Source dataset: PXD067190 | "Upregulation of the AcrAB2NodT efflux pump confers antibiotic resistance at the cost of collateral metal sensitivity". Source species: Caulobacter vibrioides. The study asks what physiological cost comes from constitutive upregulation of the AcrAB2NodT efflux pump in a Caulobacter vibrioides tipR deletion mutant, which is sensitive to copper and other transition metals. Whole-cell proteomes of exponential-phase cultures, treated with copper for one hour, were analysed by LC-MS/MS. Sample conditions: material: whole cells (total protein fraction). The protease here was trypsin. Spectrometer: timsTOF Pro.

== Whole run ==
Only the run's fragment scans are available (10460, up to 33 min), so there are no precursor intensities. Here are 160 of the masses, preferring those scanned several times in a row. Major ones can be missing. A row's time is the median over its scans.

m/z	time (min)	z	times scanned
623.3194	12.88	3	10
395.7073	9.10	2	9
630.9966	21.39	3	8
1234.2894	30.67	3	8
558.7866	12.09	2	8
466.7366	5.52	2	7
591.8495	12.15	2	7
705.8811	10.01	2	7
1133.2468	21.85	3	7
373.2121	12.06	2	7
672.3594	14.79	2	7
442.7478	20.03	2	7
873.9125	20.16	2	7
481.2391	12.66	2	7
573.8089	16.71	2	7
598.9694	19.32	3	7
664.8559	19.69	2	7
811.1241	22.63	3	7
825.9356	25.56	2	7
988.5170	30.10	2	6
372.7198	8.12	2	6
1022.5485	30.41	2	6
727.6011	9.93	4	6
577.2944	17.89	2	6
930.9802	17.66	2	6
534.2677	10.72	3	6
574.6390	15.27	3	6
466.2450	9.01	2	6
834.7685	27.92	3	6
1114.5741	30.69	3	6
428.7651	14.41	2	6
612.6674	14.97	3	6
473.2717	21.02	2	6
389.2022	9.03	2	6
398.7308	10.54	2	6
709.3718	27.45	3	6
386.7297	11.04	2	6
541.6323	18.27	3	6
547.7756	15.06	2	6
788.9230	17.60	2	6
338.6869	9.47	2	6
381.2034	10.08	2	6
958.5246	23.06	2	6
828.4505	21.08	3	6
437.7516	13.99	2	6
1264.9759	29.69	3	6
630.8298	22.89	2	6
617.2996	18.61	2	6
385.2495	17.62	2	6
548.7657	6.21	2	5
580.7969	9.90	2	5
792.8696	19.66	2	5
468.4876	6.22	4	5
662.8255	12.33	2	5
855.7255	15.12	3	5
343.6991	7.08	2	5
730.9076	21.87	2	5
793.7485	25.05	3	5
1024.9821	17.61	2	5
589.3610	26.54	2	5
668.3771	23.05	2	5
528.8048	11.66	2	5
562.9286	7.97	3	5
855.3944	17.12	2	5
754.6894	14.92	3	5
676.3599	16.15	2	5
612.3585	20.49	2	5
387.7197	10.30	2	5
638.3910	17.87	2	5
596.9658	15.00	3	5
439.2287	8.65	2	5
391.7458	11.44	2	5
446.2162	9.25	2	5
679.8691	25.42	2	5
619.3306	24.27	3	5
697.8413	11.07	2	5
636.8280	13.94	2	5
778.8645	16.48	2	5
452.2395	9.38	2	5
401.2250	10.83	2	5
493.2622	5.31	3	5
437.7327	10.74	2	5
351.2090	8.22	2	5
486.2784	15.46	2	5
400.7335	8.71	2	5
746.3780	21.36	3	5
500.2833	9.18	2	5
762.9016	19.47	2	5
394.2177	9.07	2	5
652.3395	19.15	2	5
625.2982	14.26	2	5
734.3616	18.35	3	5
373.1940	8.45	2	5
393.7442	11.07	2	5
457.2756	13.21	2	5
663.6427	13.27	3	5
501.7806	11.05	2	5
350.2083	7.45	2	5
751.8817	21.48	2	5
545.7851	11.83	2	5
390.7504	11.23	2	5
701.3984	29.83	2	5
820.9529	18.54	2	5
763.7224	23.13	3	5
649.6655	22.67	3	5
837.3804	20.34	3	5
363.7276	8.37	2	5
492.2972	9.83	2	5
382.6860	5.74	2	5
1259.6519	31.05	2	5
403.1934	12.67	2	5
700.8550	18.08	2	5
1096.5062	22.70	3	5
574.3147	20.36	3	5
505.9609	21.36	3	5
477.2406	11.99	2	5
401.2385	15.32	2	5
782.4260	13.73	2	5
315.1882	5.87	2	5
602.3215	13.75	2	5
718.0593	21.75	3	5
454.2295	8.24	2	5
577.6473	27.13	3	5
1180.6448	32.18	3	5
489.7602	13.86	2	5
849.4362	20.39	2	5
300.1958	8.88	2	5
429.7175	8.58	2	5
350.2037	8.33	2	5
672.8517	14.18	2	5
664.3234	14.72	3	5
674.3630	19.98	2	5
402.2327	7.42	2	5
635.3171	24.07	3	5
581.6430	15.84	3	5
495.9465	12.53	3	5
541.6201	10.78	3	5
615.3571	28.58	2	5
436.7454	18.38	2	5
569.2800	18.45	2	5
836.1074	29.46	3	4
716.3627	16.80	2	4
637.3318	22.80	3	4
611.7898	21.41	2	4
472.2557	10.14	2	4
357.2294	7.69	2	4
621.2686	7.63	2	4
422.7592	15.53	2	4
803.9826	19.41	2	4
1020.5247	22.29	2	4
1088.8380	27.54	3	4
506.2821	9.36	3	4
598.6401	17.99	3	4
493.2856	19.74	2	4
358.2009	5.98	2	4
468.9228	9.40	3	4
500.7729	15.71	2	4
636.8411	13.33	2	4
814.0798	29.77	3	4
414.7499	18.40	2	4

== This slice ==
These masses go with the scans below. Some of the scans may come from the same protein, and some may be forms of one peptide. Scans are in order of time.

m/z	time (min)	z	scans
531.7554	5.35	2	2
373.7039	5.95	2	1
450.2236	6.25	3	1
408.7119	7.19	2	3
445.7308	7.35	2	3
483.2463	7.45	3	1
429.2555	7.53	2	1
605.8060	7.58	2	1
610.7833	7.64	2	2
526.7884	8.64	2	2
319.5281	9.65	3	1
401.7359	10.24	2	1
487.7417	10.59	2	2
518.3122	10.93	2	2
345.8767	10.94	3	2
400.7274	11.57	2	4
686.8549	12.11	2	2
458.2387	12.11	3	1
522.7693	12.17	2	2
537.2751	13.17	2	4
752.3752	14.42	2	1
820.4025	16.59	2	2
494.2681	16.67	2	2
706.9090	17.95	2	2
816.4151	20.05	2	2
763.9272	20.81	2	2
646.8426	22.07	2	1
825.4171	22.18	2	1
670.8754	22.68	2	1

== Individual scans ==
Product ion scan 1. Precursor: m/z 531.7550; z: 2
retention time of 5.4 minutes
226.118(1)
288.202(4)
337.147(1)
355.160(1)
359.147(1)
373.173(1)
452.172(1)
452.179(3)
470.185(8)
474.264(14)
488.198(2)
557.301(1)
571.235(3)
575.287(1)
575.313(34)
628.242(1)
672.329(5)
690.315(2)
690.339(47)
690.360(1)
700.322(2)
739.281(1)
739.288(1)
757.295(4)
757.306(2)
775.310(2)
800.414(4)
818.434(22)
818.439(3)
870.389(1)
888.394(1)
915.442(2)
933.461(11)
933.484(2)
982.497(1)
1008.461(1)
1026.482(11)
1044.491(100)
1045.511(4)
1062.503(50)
Best candidate: no reliable match

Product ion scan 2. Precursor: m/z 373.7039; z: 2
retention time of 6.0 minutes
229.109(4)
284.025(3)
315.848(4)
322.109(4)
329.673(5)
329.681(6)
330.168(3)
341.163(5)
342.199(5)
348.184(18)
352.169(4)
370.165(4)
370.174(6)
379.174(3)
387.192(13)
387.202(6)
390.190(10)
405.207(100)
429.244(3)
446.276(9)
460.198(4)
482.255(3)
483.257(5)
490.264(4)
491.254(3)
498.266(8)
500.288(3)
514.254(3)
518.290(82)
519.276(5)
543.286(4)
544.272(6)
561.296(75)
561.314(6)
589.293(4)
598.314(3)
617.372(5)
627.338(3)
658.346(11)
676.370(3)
Best candidate: EVIGSGGK
Confidence: 0.99
Protein: Polyribonucleotide nucleotidyltransferase (pnp, Q9AC32)
What each peak is: y5 = 405.207, y6 = 518.290, y4 = 348.184, y5-H2O = 387.202, y7 = 617.372, b3 = 342.199, b6 = 543.286, y6-H2O = 500.288

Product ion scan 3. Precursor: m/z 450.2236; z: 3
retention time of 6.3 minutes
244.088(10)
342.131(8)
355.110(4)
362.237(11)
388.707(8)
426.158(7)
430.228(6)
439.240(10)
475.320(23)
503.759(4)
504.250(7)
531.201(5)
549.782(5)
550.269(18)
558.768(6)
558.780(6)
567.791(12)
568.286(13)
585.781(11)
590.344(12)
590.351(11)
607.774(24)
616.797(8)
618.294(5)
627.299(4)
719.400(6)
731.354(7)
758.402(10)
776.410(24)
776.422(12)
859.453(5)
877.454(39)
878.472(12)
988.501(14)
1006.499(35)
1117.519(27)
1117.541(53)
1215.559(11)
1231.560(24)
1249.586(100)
Best candidate: VDQETGEDLSKK
Confidence: 0.99
Protein: Polyribonucleotide nucleotidyltransferase (pnp, Q9AC32)
What each peak is: y11 = 1249.586, y10-NH3 = 1117.541, y8 = 877.454, y9 = 1006.499, y7 = 776.410, y11-H2O = 1231.560, y4 = 475.320, y9-H2O = 988.501, y10^2 = 567.791, y5 = 590.351, y3 = 362.237, y7-H2O = 758.402, y8^2 = 439.240, y7^2 = 388.707, y11-NH3^2 = 616.797, y8-H2O^2 = 430.228, y10-H2O^2 = 558.780, y6 = 719.400, y8-H2O = 859.453, y9^2 = 503.759

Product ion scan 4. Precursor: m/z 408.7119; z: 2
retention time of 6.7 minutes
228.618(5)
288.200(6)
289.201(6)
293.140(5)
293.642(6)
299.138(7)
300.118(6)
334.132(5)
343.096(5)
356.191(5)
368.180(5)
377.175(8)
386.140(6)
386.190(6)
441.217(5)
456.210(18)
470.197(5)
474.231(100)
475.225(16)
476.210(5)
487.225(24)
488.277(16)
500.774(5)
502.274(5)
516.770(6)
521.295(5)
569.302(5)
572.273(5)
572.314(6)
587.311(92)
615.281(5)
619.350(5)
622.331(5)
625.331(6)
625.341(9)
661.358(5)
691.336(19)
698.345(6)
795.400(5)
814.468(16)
Best candidate: TQIPSDR
Confidence: 0.60
Protein: Peptidase M13 family protein (CC_3504, Q9A2Q2), if the peptide is right
What each peak is: y4 = 474.231, y5 = 587.311, y3 = 377.175, y6-NH3 = 698.345, PSD internal = 300.118, y5-H2O = 569.302

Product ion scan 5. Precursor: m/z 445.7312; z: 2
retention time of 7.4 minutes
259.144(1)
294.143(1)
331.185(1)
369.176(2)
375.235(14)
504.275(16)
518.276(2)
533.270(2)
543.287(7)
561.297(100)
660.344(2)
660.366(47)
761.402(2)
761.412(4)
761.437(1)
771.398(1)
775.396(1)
Best candidate: ETVGEVTR
Confidence: 0.99
Protein: Large ribosomal subunit protein uL11 (rplK, Q9AAF9)
What each peak is: y5 = 561.297, y6 = 660.366, y4 = 504.275, y3 = 375.235, y5-H2O = 543.287, y7 = 761.412, b4-H2O = 369.176

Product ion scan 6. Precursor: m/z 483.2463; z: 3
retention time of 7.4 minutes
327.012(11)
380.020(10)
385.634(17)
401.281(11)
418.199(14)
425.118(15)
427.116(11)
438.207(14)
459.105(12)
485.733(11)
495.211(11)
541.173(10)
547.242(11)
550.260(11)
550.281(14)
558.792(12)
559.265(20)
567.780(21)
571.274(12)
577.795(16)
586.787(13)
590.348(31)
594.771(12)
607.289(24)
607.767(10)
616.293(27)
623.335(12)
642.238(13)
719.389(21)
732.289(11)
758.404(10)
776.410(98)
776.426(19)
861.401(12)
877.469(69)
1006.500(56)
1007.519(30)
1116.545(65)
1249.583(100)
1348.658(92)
Relative to scan 3, this peptide measures about 99.07 Da heavier. Recurring here: scan 3's y5, y6, y7, y9, y10^2 and y11.
Best candidate: VVDQETGEDLSKK
Confidence: 0.99
Protein: Polyribonucleotide nucleotidyltransferase (pnp, Q9AC32)
What each peak is: y11 = 1249.583, y7 = 776.410, y12 = 1348.658, y10-H2O = 1116.545, y9 = 1006.500, y5 = 590.348, y11-H2O^2 = 616.293, y6 = 719.389, y10^2 = 567.780, y10-NH3^2 = 559.265, b5 = 571.274, y7-H2O = 758.404

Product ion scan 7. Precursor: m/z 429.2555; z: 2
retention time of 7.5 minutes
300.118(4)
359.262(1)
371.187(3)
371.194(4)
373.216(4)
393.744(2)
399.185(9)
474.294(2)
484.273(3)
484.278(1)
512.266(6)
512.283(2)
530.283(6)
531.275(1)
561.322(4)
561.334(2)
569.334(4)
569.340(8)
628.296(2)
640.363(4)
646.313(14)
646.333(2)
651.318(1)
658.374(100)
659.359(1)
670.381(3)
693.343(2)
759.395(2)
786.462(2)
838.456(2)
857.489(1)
Best candidate: AKPSDVLK
Confidence: 0.99
Protein: Polyribonucleotide nucleotidyltransferase (pnp, Q9AC32)
What each peak is: y6 = 658.374, PSDV internal = 399.185, PSDVL internal = 512.266, PSD internal = 300.118, y6-H2O = 640.363, y5 = 561.322, y7 = 786.462, y7^2 = 393.744, y4 = 474.294, y3 = 359.262

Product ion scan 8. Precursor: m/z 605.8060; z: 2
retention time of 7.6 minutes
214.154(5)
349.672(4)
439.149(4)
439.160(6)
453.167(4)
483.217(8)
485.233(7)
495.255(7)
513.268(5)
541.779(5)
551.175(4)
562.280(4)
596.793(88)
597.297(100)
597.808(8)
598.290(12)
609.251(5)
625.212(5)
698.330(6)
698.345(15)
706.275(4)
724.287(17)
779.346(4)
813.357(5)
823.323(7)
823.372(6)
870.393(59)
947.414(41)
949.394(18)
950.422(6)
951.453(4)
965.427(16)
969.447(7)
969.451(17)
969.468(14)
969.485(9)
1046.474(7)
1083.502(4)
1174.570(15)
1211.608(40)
Best candidate: QIVGDHEADVK
Confidence: 0.99
Protein: Transcription elongation factor GreA (greA, Q9A4I3)
What each peak is: parent-NH3^2 = 597.297, parent-H2O^2 = 596.793, y8 = 870.393, b9-H2O = 947.414, b9 = 965.427, y6 = 698.345, y9 = 969.468, b9^2 = 483.217, b5-H2O = 495.255, b10-H2O = 1046.474, y9^2 = 485.233, GDHE internal = 439.160, y10^2 = 541.779, b5 = 513.268, a2 = 214.154, y9-H2O = 951.453, y6^2 = 349.672

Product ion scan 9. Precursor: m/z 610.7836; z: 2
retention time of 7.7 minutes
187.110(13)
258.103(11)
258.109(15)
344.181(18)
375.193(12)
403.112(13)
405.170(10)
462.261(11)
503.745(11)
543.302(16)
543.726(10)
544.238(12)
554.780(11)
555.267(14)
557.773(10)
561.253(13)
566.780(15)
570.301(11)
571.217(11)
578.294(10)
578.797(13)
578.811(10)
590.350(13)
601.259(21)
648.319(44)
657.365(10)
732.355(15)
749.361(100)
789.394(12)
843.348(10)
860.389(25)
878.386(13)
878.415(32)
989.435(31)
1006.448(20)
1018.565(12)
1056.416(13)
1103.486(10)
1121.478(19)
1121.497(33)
Compared with scan 3, the neutral mass is about 128.10 Da lighter. Moved by the same mass, divided by the ion's charge: scan 3's y5 to 462.261 (y4 here), y7 to 648.319 (y6 here), y8 to 749.361 (y7 here), y8^2 to 375.193 (y7^2 here), y9 to 878.415 (y8 here).
Best candidate: VDQETGEDLSK
Confidence: 0.99
Protein: Polyribonucleotide nucleotidyltransferase (pnp, Q9AC32)
What each peak is: y7 = 749.361, y6 = 648.319, y10 = 1121.497, y8 = 878.415, y9-NH3 = 989.435, y8-H2O = 860.389, y7-NH3 = 732.355, QE internal = 258.109, a2 = 187.110, y10^2 = 561.253, y7^2 = 375.193, y4 = 462.261, y9^2 = 503.745, y10-H2O = 1103.486

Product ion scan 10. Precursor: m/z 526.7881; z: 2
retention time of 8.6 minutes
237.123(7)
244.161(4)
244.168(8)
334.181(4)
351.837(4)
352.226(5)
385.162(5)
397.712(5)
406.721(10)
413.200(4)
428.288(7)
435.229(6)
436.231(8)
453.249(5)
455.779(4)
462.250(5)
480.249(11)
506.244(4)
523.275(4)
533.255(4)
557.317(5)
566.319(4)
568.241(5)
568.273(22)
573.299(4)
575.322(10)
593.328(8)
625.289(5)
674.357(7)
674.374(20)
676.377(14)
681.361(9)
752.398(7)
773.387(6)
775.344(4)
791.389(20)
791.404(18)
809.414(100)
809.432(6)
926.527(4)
Best candidate: GAIHTLTDPK
Confidence: 0.90
Protein: NADH-quinone oxidoreductase subunit NuoE (CA606_04975, A0A290MTS6)
What each peak is: b8 = 809.414, y6 = 674.374, b8-H2O = 791.404, b7-H2O = 676.377, b5 = 480.249, b6-H2O = 575.322, y2 = 244.168, y7-NH3^2 = 397.712, b5-H2O = 462.250

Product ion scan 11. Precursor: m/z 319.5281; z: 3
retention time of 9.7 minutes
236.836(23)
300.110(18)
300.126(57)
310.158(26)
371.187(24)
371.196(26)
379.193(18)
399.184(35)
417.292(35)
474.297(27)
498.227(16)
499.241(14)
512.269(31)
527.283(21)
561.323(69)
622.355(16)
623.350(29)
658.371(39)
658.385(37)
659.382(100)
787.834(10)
Compared with scan 7, this peptide measures about 99.07 Da heavier. The peaks in common include that scan's y4, y5 and y6.
Best candidate: VAKPSDVLK
Confidence: 0.90
Protein: Polyribonucleotide nucleotidyltransferase (pnp, Q9AC32)
What each peak is: y5 = 561.323, y6 = 658.371, PSDVL internal = 512.269, y4 = 474.297

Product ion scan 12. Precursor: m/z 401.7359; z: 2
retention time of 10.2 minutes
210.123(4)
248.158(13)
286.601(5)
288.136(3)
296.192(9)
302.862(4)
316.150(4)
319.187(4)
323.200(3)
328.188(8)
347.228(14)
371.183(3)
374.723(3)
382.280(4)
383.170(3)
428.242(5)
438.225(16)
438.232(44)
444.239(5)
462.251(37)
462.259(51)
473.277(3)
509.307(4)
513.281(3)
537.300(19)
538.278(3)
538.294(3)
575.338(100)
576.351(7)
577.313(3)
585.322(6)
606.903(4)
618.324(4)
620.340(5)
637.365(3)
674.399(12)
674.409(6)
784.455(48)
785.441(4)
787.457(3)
Best candidate: QVIDVTK
Confidence: 0.99
Protein: Transcription elongation factor GreA (greA, Q9A4I3)
What each peak is: y5 = 575.338, y4 = 462.259, b4-H2O = 438.232, b5-H2O = 537.300, y3 = 347.228, y2 = 248.158, VID internal = 328.188, y6 = 674.409, y4-H2O = 444.239, b2-H2O = 210.123, DVT internal = 316.150, b5-NH3 = 538.294

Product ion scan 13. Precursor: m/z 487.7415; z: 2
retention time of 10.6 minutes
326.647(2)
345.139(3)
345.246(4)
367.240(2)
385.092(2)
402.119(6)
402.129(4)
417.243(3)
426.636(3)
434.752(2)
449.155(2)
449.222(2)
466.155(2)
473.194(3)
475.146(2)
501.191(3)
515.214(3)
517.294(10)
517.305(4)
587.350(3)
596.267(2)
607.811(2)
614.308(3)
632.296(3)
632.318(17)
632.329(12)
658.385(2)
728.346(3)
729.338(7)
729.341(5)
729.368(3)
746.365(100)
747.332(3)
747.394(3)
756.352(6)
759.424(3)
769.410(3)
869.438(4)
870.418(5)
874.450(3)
Best candidate: DINDDGVVK
Confidence: 0.98
Protein: Polyribonucleotide nucleotidyltransferase (pnp, Q9AC32)
What each peak is: y7 = 746.365, y6 = 632.329, y5 = 517.294, y7-NH3 = 729.341, NDDG internal = 402.129, y3 = 345.246, y6-H2O = 614.308, y7-H2O = 728.346

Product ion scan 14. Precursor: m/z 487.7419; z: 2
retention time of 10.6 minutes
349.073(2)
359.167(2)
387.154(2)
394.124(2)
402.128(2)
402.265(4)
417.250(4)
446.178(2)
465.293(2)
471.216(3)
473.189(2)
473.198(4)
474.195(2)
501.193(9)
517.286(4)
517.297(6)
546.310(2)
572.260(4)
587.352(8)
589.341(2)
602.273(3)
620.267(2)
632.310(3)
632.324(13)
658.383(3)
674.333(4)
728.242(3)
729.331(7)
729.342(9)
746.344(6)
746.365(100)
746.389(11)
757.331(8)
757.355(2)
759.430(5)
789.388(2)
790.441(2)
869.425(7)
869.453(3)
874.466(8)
The same precursor as scan 13 and at about the same time. Shared peaks include scan 13's y5, y6 and y7.
Best candidate: DINDDGVVK
Confidence: 0.99
Protein: Polyribonucleotide nucleotidyltransferase (pnp, Q9AC32)
What each peak is: y7 = 746.365, y6 = 632.324, y7-NH3 = 729.342, y5 = 517.297, y4 = 402.265, DDGV internal = 387.154, NDDG internal = 402.128

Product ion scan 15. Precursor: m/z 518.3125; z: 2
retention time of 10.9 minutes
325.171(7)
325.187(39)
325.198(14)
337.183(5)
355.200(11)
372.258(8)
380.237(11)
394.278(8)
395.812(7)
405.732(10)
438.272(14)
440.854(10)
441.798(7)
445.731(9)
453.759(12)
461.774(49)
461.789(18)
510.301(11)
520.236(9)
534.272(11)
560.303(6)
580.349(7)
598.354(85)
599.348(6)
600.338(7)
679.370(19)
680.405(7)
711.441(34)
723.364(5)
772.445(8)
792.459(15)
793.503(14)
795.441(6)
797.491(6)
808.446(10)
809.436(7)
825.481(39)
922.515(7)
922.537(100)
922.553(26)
Best candidate: IPNLPEKPK
Confidence: 0.99
Protein: NADH-quinone oxidoreductase subunit NuoE (CA606_04975, A0A290MTS6)
What each peak is: y8 = 922.537, y5 = 598.354, y8^2 = 461.774, b3 = 325.187, y7 = 825.481, y6 = 711.441, b7 = 792.459, b4 = 438.272, PEK internal = 355.200, y7-NH3 = 808.446, y3 = 372.258, y5-H2O = 580.349

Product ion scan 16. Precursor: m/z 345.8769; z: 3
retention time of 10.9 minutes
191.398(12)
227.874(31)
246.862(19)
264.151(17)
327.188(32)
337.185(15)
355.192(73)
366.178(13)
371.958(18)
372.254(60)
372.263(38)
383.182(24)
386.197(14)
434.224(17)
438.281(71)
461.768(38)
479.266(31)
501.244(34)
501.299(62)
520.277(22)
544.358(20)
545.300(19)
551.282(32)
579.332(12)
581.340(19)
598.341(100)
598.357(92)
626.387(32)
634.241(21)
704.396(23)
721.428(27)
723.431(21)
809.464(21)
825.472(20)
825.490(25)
The same neutral mass as scan 15, in a different charge state and at about the same time. Recurring here: scan 15's y3, y5, y7 and y8^2.
Best candidate: IPNLPEKPK
Confidence: 0.99
Protein: NADH-quinone oxidoreductase subunit NuoE (CA606_04975, A0A290MTS6)
What each peak is: y5 = 598.357, y4 = 501.299, y3 = 372.263, y8^2 = 461.768, PNLPE internal = 551.282, y7 = 825.490, y5-NH3 = 581.340

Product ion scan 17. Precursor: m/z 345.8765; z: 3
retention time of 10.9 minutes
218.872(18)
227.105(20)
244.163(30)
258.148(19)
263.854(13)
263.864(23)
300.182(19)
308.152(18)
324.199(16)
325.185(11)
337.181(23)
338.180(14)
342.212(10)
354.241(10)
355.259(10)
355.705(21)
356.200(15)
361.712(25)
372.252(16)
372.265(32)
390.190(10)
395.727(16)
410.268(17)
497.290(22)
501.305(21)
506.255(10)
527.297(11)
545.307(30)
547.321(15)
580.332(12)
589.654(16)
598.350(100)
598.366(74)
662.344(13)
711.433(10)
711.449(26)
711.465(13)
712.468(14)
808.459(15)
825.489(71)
Same precursor as scan 16 and at about the same time. Shared peaks include that scan's y3, y4, y5 and y7.
Best candidate: IPNLPEKPK
Confidence: 0.99
Protein: NADH-quinone oxidoreductase subunit NuoE (CA606_04975, A0A290MTS6)
What each peak is: y5 = 598.350, y7 = 825.489, y3 = 372.265, y2 = 244.163, y4 = 501.305, y7-NH3 = 808.459, y5-H2O = 580.332, b3 = 325.185, y6 = 711.433

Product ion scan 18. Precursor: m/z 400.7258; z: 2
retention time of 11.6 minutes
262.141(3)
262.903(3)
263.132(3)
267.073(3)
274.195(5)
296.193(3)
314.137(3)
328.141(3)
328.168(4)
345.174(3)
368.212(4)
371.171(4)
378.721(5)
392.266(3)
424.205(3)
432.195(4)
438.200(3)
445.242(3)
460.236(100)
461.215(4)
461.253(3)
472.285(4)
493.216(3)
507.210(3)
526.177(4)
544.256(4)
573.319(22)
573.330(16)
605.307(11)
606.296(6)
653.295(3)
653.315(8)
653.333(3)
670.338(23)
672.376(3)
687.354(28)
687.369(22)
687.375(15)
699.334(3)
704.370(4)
Best candidate: INIPTDK
Confidence: 0.95
Protein: Polyribonucleotide nucleotidyltransferase (pnp, Q9AC32)
What each peak is: y4 = 460.236, y6-NH3 = 670.338, y6 = 687.369, y5 = 573.319, y2 = 262.141, PTD internal = 314.137, y3-H2O = 345.174

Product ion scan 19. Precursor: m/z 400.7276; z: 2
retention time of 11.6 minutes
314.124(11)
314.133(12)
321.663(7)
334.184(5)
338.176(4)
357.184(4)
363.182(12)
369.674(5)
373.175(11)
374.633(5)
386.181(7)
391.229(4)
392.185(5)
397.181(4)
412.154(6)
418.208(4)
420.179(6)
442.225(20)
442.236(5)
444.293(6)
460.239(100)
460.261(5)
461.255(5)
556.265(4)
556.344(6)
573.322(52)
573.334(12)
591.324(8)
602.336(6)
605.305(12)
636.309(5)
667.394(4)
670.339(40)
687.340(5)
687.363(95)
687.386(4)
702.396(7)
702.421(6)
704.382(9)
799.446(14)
Same precursor as scan 18 and at about the same time. Recurring here: scan 18's y4, y5 and y6.
Best candidate: INIPTDK
Confidence: 0.98
Protein: Polyribonucleotide nucleotidyltransferase (pnp, Q9AC32)
What each peak is: y4 = 460.239, y6 = 687.363, y5 = 573.322, y6-NH3 = 670.339, y4-H2O = 442.225, y3 = 363.182, PTD internal = 314.133

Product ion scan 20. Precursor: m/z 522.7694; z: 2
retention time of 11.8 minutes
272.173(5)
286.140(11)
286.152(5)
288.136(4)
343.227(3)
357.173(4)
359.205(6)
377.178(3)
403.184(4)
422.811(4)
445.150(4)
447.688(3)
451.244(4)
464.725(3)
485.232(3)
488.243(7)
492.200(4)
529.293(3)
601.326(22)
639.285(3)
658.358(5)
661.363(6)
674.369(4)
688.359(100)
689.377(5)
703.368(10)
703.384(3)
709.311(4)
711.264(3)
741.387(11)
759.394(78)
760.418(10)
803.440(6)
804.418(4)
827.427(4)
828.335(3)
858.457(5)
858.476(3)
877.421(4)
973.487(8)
Best candidate: ADVASLESPR
Confidence: 0.99
Protein: Peptidase M13 family protein (CC_3504, Q9A2Q2)
What each peak is: y6 = 688.359, y7 = 759.394, y5 = 601.326, y7-H2O = 741.387, b3 = 286.140, y9 = 973.487, y4 = 488.243, y3 = 359.205, y2 = 272.173, b4 = 357.173, y8 = 858.476

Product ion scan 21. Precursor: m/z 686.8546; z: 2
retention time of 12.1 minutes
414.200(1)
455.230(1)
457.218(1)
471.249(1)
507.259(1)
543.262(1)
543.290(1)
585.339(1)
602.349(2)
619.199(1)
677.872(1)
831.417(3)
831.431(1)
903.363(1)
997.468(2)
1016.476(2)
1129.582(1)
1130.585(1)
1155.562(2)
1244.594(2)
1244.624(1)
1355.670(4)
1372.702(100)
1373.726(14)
Best candidate: KDLNANDLEAAAK
Confidence: 0.45
Competing matches: KDLNANDIEAAAK (confidence 0.45)
Protein: Large ribosomal subunit protein uL11 (rplK, Q9AAF9)
What each peak is for the leading candidate: parent = 1372.702, y8 = 831.417, y6 = 602.349, b11 = 1155.562, y11+i = 1130.585, y11 = 1129.582

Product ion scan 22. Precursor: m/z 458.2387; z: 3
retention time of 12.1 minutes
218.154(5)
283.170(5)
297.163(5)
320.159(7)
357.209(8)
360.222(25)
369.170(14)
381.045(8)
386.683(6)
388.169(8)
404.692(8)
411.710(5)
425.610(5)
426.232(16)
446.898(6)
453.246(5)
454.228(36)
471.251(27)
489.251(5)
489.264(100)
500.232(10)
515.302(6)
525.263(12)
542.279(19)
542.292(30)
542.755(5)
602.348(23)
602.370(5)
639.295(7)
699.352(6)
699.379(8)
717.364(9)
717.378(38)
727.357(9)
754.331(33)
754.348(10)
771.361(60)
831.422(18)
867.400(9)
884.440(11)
Best candidate: KDLNANDLEAAAK
Confidence: 0.50
Competing matches: KDLNANDIEAAAK (confidence 0.50)
Protein: Large ribosomal subunit protein uL11 (rplK, Q9AAF9)
What each peak is for the leading candidate: y5 = 489.264, b7 = 771.361, y7 = 717.378, b4-NH3 = 454.228, b7-NH3 = 754.331, b5 = 542.292, b4 = 471.251, y4 = 360.222, y6 = 602.348, y8 = 831.422, b5-NH3 = 525.263, b8 = 884.440, y10-NH3^2 = 500.232, b3 = 357.209, y7-H2O = 699.379, b6-NH3^2 = 320.159, b4-H2O = 453.246, y2 = 218.154

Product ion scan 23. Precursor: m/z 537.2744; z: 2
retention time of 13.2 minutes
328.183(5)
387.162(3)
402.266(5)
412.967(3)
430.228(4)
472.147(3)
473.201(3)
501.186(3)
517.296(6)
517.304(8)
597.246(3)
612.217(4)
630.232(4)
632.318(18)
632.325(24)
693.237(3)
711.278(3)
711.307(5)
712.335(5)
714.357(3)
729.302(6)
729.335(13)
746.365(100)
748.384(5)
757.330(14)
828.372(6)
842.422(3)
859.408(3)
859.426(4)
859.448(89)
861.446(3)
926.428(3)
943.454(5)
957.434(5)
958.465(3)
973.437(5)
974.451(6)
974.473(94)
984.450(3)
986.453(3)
Relative to scan 14, this peptide measures about 99.07 Da heavier. Recurring here: scan 14's y4, y5, y6 and y7.
Best candidate: VDINDDGVVK
Confidence: 0.99
Protein: Polyribonucleotide nucleotidyltransferase (pnp, Q9AC32)
What each peak is: y7 = 746.365, y9 = 974.473, y8 = 859.448, y6 = 632.325, y7-NH3 = 729.335, y5 = 517.296, b8 = 828.372, b7 = 729.302, y4 = 402.266, b3 = 328.183, y8^2 = 430.228, y8-NH3 = 842.422

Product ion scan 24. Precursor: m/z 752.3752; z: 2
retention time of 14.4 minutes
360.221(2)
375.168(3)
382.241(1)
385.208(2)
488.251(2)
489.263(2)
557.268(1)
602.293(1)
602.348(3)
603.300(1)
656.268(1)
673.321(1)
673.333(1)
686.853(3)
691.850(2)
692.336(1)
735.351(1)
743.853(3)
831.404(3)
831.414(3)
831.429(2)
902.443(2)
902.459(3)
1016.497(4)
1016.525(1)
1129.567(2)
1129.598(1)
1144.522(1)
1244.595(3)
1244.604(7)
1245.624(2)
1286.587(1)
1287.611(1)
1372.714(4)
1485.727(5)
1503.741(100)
Best candidate: MKDLNANDLEAAAK
Confidence: 0.50
Competing matches: MKDLNANDIEAAAK (confidence 0.50)
Protein: Large ribosomal subunit protein uL11 (rplK, Q9AAF9)
What each peak is for the leading candidate: parent = 1503.741, y12 = 1244.604, y13 = 1372.714, y10 = 1016.497, y8 = 831.414, y13^2 = 686.853, y6 = 602.348, y9 = 902.459, b3 = 375.168, parent-NH3^2 = 743.853, b4 = 488.251, y4 = 360.221, y5 = 489.263, LEAA internal = 385.208, y11 = 1129.567, b6 = 673.333, b5 = 602.293, b12 = 1286.587, b10 = 1144.522

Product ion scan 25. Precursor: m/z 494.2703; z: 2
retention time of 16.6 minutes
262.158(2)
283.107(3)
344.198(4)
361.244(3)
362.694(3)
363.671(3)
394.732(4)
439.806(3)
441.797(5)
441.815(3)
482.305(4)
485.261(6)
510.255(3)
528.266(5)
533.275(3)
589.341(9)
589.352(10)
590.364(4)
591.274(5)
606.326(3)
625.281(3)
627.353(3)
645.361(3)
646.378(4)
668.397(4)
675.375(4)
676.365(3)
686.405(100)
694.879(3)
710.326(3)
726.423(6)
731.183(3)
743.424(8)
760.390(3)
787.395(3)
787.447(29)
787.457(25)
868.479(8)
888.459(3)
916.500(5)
Best candidate: AETPLDTLK
Confidence: 0.99
Protein: Peptidase M13 family protein (CC_3504, Q9A2Q2)
What each peak is: y6 = 686.405, y7 = 787.457, y5 = 589.352, parent-H2O^2 = 485.261, y8 = 916.500, y6-H2O = 668.397, y3 = 361.244, b7-H2O = 710.326

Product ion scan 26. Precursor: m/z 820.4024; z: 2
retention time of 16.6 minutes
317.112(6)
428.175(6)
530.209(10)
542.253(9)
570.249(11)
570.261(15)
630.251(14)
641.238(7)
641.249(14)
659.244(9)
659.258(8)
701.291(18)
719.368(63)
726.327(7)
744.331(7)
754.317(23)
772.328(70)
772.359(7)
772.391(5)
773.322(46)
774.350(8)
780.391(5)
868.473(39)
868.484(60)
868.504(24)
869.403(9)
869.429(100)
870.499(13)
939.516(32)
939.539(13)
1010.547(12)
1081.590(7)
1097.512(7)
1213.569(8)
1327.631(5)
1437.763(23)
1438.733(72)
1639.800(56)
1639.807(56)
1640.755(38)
Best candidate: MAPDSGAAAPPVIDTAR
Confidence: 0.90
Protein: Ferrous iron transport protein B (CCNA_00749, A0A0H3C5G5)
What each peak is: b9 = 772.328, y15^2 = 719.368, y8 = 868.484, parent = 1639.800, y9 = 939.516, b9-H2O = 754.317, b8 = 701.291, b7 = 630.251, y10 = 1010.547, a9 = 744.331, y11 = 1081.590, PDSGA internal = 428.175

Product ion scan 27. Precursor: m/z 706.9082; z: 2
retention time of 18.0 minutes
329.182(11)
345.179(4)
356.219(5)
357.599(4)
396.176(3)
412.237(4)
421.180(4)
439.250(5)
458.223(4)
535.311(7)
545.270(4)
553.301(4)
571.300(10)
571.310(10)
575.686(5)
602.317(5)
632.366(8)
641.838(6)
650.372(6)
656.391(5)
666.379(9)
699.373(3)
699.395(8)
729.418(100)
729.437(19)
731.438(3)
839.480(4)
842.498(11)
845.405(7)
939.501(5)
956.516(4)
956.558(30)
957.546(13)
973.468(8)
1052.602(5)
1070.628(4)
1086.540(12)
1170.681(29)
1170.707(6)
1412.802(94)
Best candidate: IETINIPTDKIR
Confidence: 0.99
Protein: Polyribonucleotide nucleotidyltransferase (pnp, Q9AC32)
What each peak is: y6 = 729.418, parent = 1412.802, y8 = 956.558, y10 = 1170.681, y7 = 842.498, TIN internal = 329.182, b5 = 571.310, b6-H2O = 666.379, y5 = 632.366, y11^2 = 650.372, b4-H2O = 439.250, y9-NH3 = 1052.602, ETIN internal = 458.223, b5-H2O = 553.301

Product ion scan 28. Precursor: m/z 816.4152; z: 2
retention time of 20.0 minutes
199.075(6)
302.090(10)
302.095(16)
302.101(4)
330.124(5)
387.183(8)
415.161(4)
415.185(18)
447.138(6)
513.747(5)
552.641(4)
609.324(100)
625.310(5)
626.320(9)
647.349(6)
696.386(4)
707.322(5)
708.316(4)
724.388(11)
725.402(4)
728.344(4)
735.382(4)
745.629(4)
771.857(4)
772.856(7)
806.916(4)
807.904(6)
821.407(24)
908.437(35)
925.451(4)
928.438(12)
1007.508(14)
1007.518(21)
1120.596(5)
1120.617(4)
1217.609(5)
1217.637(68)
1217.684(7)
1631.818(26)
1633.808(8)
Best candidate: DEGIPIVSSSTGGVSAR
Confidence: 0.90
Protein: Probable chemoreceptor glutamine deamidase CheD (cheD, O87719)
What each peak is: y13^2 = 609.324, y13 = 1217.637, y10 = 908.437, parent = 1631.818, y9 = 821.407, b4 = 415.185, y11 = 1007.508, b7 = 724.388, a4 = 387.183, y7 = 647.349, parent-NH3^2 = 807.904, y12 = 1120.596, b6 = 625.310, b3 = 302.101, a7 = 696.386

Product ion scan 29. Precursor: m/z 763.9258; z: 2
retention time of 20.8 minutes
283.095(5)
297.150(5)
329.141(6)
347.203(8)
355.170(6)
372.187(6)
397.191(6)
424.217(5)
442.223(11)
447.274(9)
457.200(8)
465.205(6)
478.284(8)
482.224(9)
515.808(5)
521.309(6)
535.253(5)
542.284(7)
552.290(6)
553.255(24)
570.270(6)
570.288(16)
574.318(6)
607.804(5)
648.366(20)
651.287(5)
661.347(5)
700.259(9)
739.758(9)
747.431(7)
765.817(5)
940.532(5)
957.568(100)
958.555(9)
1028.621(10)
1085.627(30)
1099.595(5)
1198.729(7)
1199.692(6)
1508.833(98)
Best candidate: QAEIGAPIVTTVATR
Confidence: 0.99
Protein: Ferrous iron transport protein B (CCNA_00749, A0A0H3C5G5)
What each peak is: y9 = 957.568, y11 = 1085.627, b6-NH3 = 553.255, y6 = 648.366, b6 = 570.288, b4 = 442.223, y10 = 1028.621, b5-NH3 = 482.224, y3 = 347.203, y12 = 1198.729, y7 = 747.431, b3 = 329.141, b4-H2O = 424.217, y9-NH3 = 940.532

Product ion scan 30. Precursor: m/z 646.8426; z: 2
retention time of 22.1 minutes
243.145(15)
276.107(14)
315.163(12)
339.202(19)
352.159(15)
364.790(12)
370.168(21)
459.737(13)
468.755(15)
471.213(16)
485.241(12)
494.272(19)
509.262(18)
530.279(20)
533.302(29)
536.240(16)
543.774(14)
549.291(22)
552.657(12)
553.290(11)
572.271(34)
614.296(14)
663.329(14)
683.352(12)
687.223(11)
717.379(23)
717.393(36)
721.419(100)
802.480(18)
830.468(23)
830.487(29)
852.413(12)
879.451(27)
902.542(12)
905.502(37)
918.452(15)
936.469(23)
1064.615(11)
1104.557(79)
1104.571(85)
Best candidate: AGSATPSPPIGPALG
Confidence: 0.90
Protein: Large ribosomal subunit protein uL11 (rplK, Q9AAF9)
What each peak is: y8 = 721.419, b13 = 1104.571, y10 = 905.502, b7 = 572.271, PPIGPA internal = 533.302, b10 = 879.451, b11 = 936.469, b5-H2O = 370.168, y4-H2O = 339.202, b11-H2O = 918.452, b6 = 485.241

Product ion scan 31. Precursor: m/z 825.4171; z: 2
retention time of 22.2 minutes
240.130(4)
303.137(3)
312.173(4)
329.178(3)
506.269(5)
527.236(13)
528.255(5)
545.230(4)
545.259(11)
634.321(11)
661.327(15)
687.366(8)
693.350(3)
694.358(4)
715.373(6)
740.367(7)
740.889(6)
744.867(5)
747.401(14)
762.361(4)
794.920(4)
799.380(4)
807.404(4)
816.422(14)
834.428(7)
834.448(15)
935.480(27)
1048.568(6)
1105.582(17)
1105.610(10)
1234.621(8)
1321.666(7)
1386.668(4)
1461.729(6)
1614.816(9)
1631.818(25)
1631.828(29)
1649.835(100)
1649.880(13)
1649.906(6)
Best candidate: VAGTSEGLTSLQMDIK
Confidence: 0.99
Protein: Polyribonucleotide nucleotidyltransferase (pnp, Q9AC32)
What each peak is: parent = 1649.835, y8 = 935.480, y10 = 1105.582, y7 = 834.448, y12^2 = 661.327, y6 = 747.401, b9 = 816.422, b6-H2O = 527.236, b6 = 545.259, y5 = 634.321, y11 = 1234.621, a8 = 687.366, y14^2 = 740.367, y12 = 1321.666, y14-H2O = 1461.729, y9 = 1048.568, b8 = 715.373, y4 = 506.269, b4 = 329.178

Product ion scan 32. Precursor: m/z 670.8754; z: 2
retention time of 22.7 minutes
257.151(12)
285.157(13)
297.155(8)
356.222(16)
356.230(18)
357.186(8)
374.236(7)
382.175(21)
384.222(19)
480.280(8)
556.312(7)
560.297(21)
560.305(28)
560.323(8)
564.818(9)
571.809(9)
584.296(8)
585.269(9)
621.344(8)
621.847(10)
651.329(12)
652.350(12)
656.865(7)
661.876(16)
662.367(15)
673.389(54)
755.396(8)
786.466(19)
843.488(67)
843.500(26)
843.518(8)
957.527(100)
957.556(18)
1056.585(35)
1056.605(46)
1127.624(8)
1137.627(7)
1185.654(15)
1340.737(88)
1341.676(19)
Best candidate: GVGAVNGLLGEAVGK
Confidence: 0.99
Protein: Peptidase M13 family protein (CC_3504, Q9A2Q2)
What each peak is: y10 = 957.527, y9 = 843.488, y7 = 673.389, y11 = 1056.605, y6 = 560.305, y8 = 786.466, b5 = 384.222, y4-H2O = 356.230, parent-H2O^2 = 661.876, parent-NH3^2 = 662.367, b4 = 285.157, y12 = 1127.624, y4 = 374.236, b13 = 1137.627

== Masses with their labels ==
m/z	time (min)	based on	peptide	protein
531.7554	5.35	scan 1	unknown	-
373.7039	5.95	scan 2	EVIGSGGK	pnp
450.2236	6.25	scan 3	VDQETGEDLSKK	pnp
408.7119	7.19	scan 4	TQIPSDR (uncertain)	Peptidase M13 family protein (Q9A2Q2), if the peptide is right
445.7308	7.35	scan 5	ETVGEVTR	rplK
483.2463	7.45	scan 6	VVDQETGEDLSKK	pnp
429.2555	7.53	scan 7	AKPSDVLK	pnp
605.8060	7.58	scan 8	QIVGDHEADVK	greA
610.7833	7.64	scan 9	VDQETGEDLSK	pnp
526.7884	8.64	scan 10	GAIHTLTDPK	NADH-quinone oxidoreductase subunit NuoE (A0A290MTS6)
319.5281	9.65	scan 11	VAKPSDVLK	pnp
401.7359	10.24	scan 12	QVIDVTK	greA
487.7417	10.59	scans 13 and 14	DINDDGVVK	pnp
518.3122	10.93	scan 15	IPNLPEKPK	NADH-quinone oxidoreductase subunit NuoE (A0A290MTS6)
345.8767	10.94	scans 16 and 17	IPNLPEKPK	NADH-quinone oxidoreductase subunit NuoE (A0A290MTS6)
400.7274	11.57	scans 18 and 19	INIPTDK	pnp
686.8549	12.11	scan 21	KDLNANDLEAAAK (I or L uncertain)	rplK
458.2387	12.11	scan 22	KDLNANDLEAAAK (I or L uncertain)	rplK
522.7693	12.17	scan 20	ADVASLESPR	Peptidase M13 family protein (Q9A2Q2)
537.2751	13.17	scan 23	VDINDDGVVK	pnp
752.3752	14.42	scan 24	MKDLNANDLEAAAK (I or L uncertain)	rplK
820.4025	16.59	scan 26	MAPDSGAAAPPVIDTAR	Ferrous iron transport protein B (A0A0H3C5G5)
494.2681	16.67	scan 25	AETPLDTLK	Peptidase M13 family protein (Q9A2Q2)
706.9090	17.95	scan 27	IETINIPTDKIR	pnp
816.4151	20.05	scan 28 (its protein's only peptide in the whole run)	DEGIPIVSSSTGGVSAR	cheD (rests on one peptide)
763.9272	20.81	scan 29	QAEIGAPIVTTVATR	Ferrous iron transport protein B (A0A0H3C5G5)
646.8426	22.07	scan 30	AGSATPSPPIGPALG	rplK
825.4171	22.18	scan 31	VAGTSEGLTSLQMDIK	pnp
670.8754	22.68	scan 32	GVGAVNGLLGEAVGK	Peptidase M13 family protein (Q9A2Q2)

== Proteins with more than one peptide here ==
- Scans 2, 3, 6, 7, 9, 11, 13, 14, 18, 19, 23, 27 and 31: 11 peptides of Polyribonucleotide nucleotidyltransferase (pnp, Q9AC32). These scans cover residues 497-512, 557-576, 589-598, 661-669 and 693-705 of its 712 residues.
- Scans 5, 21, 22, 24 and 30: 4 peptides of Large ribosomal subunit protein uL11 (rplK, Q9AAF9). These scans cover residues 15-29, 96-103 and 114-127 of its 143 residues.
- Scans 8 and 12: 2 peptides of Transcription elongation factor GreA (greA, Q9A4I3). These scans cover residues 73-79 and 105-115 of its 157 residues.
- Scans 10, 15, 16 and 17: 2 peptides of NADH-quinone oxidoreductase subunit NuoE (CA606_04975, A0A290MTS6). These scans cover residues 190-199 and 211-219 of its 228 residues.
- Scans 20, 25 and 32: 3 peptides of Peptidase M13 family protein (CC_3504, Q9A2Q2). These scans cover residues 50-59, 326-334 and 378-392 of its 706 residues. Scan 4 may belong here too.
- Scans 26 and 29: 2 peptides of Ferrous iron transport protein B (CCNA_00749, A0A0H3C5G5). These scans cover residues 1-17 and 152-166 of its 631 residues.